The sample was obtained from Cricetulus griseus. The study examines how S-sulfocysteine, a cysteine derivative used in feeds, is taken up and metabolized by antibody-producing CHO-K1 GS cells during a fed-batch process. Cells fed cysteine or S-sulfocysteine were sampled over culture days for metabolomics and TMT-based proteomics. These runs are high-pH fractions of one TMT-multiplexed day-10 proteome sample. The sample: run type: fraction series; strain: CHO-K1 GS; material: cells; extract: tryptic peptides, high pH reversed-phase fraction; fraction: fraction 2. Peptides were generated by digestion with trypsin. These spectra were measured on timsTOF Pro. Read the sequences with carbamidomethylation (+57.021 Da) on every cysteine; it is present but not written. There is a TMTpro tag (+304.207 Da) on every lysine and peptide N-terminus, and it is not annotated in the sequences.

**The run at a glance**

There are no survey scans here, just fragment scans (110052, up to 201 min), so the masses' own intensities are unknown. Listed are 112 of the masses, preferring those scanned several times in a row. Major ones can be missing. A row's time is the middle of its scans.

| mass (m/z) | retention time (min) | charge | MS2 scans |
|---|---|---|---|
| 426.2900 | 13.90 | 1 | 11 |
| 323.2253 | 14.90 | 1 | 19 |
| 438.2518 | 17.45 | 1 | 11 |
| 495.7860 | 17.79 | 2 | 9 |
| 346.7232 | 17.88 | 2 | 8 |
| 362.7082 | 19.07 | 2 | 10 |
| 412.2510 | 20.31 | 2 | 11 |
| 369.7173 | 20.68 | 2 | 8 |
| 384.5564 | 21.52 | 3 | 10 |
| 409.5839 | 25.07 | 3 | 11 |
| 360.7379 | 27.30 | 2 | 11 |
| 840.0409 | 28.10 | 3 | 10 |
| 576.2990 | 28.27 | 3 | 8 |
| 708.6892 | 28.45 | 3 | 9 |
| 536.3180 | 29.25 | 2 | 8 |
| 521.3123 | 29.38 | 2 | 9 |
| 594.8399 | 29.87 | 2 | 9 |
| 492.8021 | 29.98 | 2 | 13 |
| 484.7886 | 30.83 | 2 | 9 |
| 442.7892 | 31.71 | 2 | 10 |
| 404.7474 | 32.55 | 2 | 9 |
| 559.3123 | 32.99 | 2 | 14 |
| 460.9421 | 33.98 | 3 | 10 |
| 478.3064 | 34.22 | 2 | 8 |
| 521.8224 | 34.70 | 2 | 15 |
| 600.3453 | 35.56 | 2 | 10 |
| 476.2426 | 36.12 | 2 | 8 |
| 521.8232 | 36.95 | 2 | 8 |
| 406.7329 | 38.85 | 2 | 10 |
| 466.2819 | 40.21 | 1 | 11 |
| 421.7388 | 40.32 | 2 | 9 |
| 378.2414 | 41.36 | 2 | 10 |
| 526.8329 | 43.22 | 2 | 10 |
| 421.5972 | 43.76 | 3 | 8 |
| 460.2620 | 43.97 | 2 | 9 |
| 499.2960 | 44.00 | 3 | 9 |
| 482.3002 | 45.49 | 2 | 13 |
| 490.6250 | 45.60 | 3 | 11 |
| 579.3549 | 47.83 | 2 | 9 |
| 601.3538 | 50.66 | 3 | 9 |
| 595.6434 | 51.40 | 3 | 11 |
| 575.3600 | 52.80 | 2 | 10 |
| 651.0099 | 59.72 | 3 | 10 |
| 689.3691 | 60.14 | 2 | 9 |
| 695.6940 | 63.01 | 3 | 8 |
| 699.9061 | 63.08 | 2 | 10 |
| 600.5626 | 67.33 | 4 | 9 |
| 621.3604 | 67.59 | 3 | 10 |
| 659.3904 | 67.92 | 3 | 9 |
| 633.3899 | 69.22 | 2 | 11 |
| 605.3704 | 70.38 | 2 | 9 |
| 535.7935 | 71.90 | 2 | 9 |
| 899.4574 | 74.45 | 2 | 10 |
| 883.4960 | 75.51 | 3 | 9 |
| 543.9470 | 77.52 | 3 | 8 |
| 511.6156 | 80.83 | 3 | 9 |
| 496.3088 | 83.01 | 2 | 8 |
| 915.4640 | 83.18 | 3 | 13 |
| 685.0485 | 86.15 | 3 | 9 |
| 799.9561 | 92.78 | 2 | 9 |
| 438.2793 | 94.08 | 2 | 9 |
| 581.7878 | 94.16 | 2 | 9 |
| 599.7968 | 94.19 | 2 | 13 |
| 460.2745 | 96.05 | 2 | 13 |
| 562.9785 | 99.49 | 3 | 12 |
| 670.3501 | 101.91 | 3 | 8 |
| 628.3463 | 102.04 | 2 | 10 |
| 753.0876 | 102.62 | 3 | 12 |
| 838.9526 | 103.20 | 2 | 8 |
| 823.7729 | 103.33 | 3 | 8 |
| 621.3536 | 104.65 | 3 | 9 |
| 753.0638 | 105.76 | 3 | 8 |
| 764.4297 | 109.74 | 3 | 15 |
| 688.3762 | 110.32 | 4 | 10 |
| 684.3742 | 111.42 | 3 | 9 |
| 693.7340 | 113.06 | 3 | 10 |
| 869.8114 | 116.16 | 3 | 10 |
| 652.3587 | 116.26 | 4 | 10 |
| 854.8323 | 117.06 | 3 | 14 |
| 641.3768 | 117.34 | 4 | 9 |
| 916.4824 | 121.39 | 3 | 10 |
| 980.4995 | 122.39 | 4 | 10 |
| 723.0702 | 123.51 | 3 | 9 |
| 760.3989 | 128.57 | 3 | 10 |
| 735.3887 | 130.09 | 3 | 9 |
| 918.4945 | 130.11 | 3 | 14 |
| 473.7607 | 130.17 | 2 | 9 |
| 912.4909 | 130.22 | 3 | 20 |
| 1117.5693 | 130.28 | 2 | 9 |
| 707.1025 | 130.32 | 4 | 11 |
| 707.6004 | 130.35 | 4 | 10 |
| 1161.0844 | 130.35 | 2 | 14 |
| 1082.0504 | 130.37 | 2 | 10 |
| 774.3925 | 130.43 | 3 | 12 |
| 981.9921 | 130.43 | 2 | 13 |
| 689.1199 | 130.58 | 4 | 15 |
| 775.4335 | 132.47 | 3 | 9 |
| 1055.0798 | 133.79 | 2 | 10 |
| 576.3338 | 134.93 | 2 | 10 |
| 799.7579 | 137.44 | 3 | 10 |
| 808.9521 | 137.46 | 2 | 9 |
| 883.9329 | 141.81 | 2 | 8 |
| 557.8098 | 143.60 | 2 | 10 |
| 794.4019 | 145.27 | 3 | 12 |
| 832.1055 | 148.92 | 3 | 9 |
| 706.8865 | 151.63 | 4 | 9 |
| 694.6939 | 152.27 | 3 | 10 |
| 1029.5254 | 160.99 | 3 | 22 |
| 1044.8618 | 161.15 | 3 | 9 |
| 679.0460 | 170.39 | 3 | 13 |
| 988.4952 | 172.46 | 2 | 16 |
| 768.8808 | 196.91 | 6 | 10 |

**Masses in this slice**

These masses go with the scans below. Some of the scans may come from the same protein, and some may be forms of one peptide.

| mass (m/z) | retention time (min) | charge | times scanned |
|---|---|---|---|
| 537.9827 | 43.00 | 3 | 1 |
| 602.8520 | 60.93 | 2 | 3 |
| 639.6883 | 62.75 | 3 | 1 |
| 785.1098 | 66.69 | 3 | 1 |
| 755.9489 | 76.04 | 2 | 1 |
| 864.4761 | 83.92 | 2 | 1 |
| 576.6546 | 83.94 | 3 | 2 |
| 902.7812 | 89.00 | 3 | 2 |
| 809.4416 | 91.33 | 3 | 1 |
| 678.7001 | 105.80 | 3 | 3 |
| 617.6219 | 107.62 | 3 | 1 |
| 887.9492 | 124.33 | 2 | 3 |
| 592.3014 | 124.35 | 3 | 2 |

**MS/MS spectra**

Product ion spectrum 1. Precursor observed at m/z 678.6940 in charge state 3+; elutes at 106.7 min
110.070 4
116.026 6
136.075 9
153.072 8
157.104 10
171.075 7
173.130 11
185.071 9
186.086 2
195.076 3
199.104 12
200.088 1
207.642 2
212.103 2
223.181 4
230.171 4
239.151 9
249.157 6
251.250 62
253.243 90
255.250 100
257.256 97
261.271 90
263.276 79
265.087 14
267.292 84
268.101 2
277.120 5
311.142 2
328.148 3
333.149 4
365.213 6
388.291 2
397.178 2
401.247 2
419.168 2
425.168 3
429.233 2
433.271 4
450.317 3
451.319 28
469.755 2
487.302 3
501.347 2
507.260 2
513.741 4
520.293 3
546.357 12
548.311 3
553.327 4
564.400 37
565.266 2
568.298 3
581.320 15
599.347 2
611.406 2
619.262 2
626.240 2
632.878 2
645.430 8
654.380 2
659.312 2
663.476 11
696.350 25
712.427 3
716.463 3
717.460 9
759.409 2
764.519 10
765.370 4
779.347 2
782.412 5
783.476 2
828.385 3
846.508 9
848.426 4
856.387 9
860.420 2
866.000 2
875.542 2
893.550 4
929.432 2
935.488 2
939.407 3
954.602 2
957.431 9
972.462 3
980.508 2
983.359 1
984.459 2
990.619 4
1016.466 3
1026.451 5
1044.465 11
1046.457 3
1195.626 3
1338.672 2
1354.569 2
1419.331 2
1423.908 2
Putative IDs: {"FEDCTSPETVIK": "99%"}
From: ATP-dependent RNA helicase DHX8 (LOC103158905, A0A9J7GID0)
Matched peaks:
451.32 y1
564.40 y2
663.48 y3
764.52 y4
893.55 y5
990.62 y6
581.32 b2
696.35 b3
856.39 b4
957.43 b5
1044.47 b6
875.54 y5-H2O
487.30 y6-NH3²⁺
939.41 b5-H2O
1026.45 b6-H2O
553.33 a2
828.39 a4
929.43 a5
1016.47 a6

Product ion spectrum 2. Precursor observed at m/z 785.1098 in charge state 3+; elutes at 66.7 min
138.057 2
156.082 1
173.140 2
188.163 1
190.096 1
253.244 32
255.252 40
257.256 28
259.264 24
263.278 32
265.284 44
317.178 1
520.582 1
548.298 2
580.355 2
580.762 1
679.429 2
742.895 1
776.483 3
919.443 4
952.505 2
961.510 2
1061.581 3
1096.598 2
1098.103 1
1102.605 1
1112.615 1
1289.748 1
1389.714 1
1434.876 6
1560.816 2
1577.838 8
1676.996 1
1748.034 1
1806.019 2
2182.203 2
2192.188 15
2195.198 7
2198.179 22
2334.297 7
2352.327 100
Putative IDs: {"NEENGAPEKPVEK": "90%"}
From: La-related protein 4 isoform X2 (Larp4, A0A9J7JC52)
Matched peaks:
580.36 y2
679.43 y3
776.48 y4
1434.88 y7
1806.02 y11
548.30 b2
919.44 b6
1577.84 b9
1560.82 b9-NH3

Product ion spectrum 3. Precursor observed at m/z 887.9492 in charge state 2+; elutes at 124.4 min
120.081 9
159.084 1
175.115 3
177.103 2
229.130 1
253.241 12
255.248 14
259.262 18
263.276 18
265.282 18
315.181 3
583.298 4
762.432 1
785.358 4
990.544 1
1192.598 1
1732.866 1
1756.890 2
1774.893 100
Putative IDs: {"TGGLEIDSDFGGFR": "60%"}
From: Apoptosis-inducing factor 1, mitochondrial (H671_xg19977, A0A061HZ30), if the peptide is right
Matched peaks:
583.30 y5
785.36 y7
762.43 b5
990.54 b7
1192.60 b9
1774.89 precursor
120.08 immonium F

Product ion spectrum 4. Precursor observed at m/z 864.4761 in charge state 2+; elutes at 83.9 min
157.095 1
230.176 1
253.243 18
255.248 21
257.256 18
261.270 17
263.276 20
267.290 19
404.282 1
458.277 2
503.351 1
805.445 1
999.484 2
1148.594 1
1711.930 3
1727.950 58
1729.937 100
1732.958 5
Putative IDs: {"SSPMVQVDEK": "60%"}
From: La-related protein 4 isoform X2 (Larp4, A0A9J7JC52), if the peptide is right
Matched peaks:
1148.59 b8
1727.95 precursor

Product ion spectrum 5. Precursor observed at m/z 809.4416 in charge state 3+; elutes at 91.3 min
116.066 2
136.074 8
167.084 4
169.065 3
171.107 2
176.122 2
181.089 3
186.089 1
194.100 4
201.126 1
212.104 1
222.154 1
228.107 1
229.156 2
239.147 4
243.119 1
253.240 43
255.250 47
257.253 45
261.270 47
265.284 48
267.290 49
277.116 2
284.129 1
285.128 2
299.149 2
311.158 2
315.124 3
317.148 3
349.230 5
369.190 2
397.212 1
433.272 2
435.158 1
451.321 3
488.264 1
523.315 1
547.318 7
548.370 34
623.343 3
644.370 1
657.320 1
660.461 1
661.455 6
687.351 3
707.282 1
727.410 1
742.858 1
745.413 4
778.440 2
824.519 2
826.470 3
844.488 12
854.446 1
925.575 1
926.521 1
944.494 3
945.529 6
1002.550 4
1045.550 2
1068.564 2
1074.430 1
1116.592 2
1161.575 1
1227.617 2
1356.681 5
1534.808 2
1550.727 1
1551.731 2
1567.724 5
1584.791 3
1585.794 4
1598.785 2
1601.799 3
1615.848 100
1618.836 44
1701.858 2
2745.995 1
Putative IDs: {"QNPTVTGNQEQTYLPK": "99%"}
From: La-related protein 4 isoform X2 (Larp4, A0A9J7JC52)
Matched peaks:
451.32 y1
548.37 y2
661.46 y3
824.52 y4
925.58 y5
433.27 b1
547.32 b2
644.37 b3
745.41 b4
844.49 b5
945.53 b6
1002.55 b7
1116.59 b8
727.41 b4-H2O
826.47 b5-H2O
1227.62 b9-NH3
1356.68 b10-NH3
1584.79 b12-H2O
1585.79 b12-NH3
136.07 immonium Y

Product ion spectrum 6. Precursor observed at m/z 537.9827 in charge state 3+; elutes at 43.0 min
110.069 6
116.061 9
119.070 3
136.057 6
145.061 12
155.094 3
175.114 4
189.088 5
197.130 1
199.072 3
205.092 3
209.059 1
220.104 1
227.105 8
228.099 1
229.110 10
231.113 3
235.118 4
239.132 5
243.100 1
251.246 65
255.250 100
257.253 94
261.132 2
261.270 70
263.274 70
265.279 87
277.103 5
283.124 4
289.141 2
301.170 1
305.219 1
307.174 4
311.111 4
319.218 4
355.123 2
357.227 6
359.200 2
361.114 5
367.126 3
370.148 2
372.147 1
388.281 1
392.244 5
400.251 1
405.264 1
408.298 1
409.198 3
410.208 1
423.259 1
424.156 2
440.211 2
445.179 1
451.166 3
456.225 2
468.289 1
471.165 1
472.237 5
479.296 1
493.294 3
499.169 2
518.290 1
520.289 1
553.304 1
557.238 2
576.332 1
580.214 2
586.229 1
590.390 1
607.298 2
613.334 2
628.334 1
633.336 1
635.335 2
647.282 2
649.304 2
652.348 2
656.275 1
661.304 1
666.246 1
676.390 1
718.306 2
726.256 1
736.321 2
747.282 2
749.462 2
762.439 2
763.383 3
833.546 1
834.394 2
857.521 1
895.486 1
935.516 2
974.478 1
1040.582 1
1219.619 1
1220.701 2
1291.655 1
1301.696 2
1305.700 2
Putative IDs: no peptide assigned

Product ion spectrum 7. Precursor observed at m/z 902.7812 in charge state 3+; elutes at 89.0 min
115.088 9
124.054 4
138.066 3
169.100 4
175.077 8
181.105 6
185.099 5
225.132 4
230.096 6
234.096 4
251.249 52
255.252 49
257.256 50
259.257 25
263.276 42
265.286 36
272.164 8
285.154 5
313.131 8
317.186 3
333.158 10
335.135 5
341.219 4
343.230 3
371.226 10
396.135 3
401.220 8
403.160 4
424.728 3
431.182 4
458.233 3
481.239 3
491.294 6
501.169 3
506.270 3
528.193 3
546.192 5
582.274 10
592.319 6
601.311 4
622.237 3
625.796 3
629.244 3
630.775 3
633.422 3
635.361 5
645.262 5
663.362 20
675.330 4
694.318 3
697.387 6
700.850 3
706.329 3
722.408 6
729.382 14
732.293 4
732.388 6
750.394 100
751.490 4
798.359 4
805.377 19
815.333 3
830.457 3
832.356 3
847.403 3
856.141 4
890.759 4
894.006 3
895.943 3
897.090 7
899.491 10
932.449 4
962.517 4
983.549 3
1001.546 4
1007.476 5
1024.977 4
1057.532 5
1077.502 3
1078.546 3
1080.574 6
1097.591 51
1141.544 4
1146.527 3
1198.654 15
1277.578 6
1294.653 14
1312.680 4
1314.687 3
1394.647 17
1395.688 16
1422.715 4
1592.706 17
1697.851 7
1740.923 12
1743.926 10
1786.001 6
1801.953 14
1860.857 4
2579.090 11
Putative IDs: {"ADTASPCSSNVNTPTAVSLQEPR": "90%"}
From: La-related protein 4 isoform X2 (Larp4, A0A9J7JC52)
Matched peaks:
729.38 y6
899.49 y8
1097.59 y10
1312.68 y12
592.32 b3
663.36 b4
750.39 b5
1007.48 b7
1394.65 b11
1080.57 y10-NH3
732.39 b5-H2O
1277.58 b10-H2O
1592.71 b13-NH3
1860.86 b16-H2O
371.23 int. AVSL
546.19 int. PCSSN
645.26 int. PCSSNV

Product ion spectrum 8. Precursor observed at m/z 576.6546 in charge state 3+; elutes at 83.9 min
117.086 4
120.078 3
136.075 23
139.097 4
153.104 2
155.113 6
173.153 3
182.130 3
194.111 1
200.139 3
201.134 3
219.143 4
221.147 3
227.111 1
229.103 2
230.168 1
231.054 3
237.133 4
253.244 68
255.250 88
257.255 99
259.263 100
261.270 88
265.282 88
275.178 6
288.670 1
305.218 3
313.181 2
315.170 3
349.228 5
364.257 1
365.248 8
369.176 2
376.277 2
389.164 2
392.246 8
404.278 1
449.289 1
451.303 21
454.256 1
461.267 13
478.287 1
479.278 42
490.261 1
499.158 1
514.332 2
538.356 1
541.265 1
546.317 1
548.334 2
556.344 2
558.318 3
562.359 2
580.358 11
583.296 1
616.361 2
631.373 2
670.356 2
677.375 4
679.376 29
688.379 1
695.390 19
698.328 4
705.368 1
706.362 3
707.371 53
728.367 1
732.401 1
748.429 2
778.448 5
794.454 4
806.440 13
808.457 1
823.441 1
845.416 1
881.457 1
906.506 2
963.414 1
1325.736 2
Putative IDs: {"SSPMVQVDEK": "99%"}
From: La-related protein 4 isoform X2 (Larp4, A0A9J7JC52)
Matched peaks:
580.36 y2
695.39 y3
794.45 y4
392.25 b1
479.28 b2
707.37 b4
806.44 b5
677.38 y3-H2O
461.27 b2-H2O
558.32 b3-H2O
548.33 a3
679.38 a4
778.45 a5

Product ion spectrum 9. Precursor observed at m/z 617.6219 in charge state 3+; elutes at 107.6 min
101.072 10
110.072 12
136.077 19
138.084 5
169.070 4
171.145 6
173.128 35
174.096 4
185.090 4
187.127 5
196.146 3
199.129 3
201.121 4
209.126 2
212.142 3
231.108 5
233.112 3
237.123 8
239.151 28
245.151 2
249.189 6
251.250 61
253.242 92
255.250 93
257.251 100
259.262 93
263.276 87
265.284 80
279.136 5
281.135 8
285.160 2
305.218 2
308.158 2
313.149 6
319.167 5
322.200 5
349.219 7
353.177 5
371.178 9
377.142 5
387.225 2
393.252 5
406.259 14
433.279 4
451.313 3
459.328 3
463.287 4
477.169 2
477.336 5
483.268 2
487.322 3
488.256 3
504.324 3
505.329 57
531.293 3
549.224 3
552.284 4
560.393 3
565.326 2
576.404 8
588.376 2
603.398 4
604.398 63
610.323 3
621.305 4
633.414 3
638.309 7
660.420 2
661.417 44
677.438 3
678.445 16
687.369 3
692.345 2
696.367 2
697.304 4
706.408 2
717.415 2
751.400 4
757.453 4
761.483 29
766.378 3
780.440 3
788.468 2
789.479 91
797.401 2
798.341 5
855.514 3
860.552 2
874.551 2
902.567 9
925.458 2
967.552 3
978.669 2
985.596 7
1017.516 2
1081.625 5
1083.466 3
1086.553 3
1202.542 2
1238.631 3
Putative IDs: no confident match

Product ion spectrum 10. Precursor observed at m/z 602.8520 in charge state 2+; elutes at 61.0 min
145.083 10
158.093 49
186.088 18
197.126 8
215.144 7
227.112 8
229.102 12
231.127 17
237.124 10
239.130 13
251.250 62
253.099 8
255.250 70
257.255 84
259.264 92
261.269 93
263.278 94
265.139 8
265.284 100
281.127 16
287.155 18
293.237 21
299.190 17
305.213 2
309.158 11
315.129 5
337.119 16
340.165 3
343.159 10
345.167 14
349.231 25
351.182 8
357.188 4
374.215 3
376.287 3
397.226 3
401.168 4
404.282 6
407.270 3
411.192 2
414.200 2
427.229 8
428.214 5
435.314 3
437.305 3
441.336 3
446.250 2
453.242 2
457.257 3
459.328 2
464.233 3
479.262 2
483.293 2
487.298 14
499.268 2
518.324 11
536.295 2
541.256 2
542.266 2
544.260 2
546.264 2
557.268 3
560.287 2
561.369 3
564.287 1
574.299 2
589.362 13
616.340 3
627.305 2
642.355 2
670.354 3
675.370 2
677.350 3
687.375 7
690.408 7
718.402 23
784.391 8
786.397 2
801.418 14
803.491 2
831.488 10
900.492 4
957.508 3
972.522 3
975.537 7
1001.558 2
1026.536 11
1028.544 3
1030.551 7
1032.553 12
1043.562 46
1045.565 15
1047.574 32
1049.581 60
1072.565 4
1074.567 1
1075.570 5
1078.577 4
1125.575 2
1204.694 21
Putative IDs: {"VNAELQAR": "90%"}
From: Apoptosis-inducing factor 1, mitochondrial (H671_xg19977, A0A061HZ30)
Matched peaks:
374.22 y3
487.30 y4
616.34 y5
687.38 y6
801.42 y7
404.28 b1
518.32 b2
589.36 b3
718.40 b4
831.49 b5
158.09 y1-NH3
357.19 y3-NH3
670.35 y6-NH3
784.39 y7-NH3
376.29 a1
561.37 a3
690.41 a4
803.49 a5
1204.69 precursor
305.21 intact tag

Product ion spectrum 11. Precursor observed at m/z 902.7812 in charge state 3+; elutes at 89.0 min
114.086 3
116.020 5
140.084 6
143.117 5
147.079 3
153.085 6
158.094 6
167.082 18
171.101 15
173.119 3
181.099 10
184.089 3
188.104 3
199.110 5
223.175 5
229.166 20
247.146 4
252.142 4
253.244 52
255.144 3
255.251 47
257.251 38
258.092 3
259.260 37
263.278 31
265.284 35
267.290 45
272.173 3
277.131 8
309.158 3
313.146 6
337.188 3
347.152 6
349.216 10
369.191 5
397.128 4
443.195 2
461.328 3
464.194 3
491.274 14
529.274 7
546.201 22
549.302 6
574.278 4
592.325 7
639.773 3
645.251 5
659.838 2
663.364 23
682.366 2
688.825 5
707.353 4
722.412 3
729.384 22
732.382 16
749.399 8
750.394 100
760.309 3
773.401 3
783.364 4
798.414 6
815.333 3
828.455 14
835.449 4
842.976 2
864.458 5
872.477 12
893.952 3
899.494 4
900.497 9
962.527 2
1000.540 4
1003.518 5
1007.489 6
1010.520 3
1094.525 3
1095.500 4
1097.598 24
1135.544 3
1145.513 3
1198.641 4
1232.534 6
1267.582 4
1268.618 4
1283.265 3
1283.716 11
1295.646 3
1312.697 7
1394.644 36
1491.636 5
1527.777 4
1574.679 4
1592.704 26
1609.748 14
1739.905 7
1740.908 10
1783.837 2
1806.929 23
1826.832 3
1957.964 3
The same precursor as scan 7 and at about the same time. The peaks in common include scan 7's b4, b5, b7, b11, y6, y8, y10 and y12.
Putative IDs: {"ADTASPCSSNVNTPTAVSLQEPR": "99%"}
From: La-related protein 4 isoform X2 (Larp4, A0A9J7JC52)
Matched peaks:
272.17 y2
529.27 y4
729.38 y6
828.46 y7
899.49 y8
1000.54 y9
1097.60 y10
549.30 y10²⁺
1198.64 y11
1312.70 y12
491.27 b2
592.33 b3
663.36 b4
750.39 b5
1007.49 b7
1094.53 b8
1394.64 b11
1609.75 b13
158.09 y1-NH3
255.14 y2-NH3
1295.65 y12-NH3
798.41 y15-NH3²⁺
732.38 b5-H2O
1592.70 b13-NH3
546.20 int. PCSSN

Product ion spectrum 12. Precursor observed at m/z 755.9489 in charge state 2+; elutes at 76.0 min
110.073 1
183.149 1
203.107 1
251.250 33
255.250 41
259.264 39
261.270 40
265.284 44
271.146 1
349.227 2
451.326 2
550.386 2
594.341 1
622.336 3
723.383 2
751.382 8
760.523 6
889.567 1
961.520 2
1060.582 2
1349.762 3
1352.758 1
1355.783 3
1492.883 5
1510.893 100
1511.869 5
Putative IDs: {"STEEPIVK": "90%"}
From: Cullin-3 (Cul3, A0A8C2MSD2)
Matched peaks:
451.33 y1
550.39 y2
760.52 y4
889.57 y5
622.34 b3
751.38 b4
961.52 b6
1060.58 b7
594.34 a3
723.38 a4
1510.89 precursor

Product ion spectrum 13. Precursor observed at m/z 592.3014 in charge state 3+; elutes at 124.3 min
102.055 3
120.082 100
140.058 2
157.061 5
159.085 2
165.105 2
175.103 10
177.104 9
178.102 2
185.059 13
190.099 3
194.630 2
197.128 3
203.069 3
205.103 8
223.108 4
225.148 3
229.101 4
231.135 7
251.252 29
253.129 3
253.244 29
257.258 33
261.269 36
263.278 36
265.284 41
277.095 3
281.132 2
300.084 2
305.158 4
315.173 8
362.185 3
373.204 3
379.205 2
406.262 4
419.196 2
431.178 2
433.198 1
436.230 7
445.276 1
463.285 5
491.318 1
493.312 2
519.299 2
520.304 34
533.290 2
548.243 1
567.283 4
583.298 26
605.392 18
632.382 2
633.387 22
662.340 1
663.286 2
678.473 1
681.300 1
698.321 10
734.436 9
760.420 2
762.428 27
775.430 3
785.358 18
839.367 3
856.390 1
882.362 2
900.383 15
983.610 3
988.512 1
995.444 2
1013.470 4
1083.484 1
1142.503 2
Putative IDs: {"TGGLEIDSDFGGFR": "99%"}
From: Apoptosis-inducing factor 1, mitochondrial (H671_xg19977, A0A061HZ30)
Matched peaks:
379.21 y3
436.23 y4
583.30 y5
698.32 y6
785.36 y7
900.38 y8
1013.47 y9
1142.50 y10
406.26 b1
463.29 b2
520.30 b3
633.39 b4
762.43 b5
305.16 y2-NH3
362.19 y3-NH3
419.20 y4-NH3
681.30 y6-NH3
882.36 y8-H2O
995.44 y9-H2O
445.28 b2-H2O
605.39 a4
734.44 a5
431.18 int. IDSD
102.06 immonium E
120.08 immonium F

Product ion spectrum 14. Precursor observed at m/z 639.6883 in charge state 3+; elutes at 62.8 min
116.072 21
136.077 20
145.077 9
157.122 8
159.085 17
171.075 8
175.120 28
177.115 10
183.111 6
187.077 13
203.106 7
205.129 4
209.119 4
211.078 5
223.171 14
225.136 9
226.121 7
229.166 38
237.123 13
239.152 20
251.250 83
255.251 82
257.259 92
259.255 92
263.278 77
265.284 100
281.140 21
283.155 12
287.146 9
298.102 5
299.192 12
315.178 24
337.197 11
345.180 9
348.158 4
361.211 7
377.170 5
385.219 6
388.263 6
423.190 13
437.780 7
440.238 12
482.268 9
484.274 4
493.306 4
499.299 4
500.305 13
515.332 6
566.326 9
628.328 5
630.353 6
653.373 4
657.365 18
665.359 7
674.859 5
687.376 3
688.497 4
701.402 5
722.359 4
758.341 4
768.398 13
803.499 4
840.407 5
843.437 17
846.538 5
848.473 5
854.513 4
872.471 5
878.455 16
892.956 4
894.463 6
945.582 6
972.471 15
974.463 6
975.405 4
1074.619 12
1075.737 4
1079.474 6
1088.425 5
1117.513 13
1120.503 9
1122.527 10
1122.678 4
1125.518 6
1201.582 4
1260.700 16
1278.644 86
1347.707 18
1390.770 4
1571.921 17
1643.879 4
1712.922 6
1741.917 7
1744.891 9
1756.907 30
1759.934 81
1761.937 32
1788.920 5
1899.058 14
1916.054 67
Putative IDs: {"RAIASAAEGESAPQVR": "90%"}
From: Apoptosis-inducing factor 1, mitochondrial (H671_xg19977, A0A061HZ30)
Matched peaks:
175.12 y1
499.30 y4
657.37 y6
843.44 y8
972.47 y9
1201.58 y12
803.50 b5
437.78 b6²⁺
945.58 b7
1074.62 b8
566.33 b9²⁺
1260.70 b10
1347.71 b11
1643.88 b14
385.22 y3-NH3
482.27 y4-NH3
768.40 y7-H2O
515.33 b2-NH3
665.36 b11-H2O²⁺

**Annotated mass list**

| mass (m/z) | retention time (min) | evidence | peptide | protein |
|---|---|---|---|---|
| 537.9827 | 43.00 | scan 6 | unknown | - |
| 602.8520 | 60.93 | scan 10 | VNAELQAR | Apoptosis-inducing factor 1, mitochondrial (A0A061HZ30) |
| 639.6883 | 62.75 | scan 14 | RAIASAAEGESAPQVR | Apoptosis-inducing factor 1, mitochondrial (A0A061HZ30) |
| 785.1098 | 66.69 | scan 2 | NEENGAPEKPVEK | Larp4 |
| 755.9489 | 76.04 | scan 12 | STEEPIVK | Cul3 |
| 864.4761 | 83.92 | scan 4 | SSPMVQVDEK (uncertain) | Larp4, if the peptide is right |
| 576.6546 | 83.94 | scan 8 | SSPMVQVDEK | Larp4 |
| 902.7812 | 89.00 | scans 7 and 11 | ADTASPCSSNVNTPTAVSLQEPR | Larp4 |
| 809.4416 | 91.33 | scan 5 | QNPTVTGNQEQTYLPK | Larp4 |
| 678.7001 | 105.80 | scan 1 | FEDCTSPETVIK | ATP-dependent RNA helicase DHX8 (A0A9J7GID0) |
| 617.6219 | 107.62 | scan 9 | unknown | - |
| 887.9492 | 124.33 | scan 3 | TGGLEIDSDFGGFR (uncertain) | Apoptosis-inducing factor 1, mitochondrial (A0A061HZ30), if the peptide is right |
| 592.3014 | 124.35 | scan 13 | TGGLEIDSDFGGFR | Apoptosis-inducing factor 1, mitochondrial (A0A061HZ30) |

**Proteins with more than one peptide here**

- Scans 2, 5, 7, 8 and 11: 4 peptides of La-related protein 4 isoform X2 (Larp4, A0A9J7JC52). These scans cover residues 176-185, 410-425, 591-613 and 649-661 of its 722 residues. Scan 4 may belong here too.
- Scans 10, 13 and 14: 3 peptides of Apoptosis-inducing factor 1, mitochondrial (H671_xg19977, A0A061HZ30). These scans cover residues 132-147 and 429-450 of its 633 residues. Scan 3 may belong here too.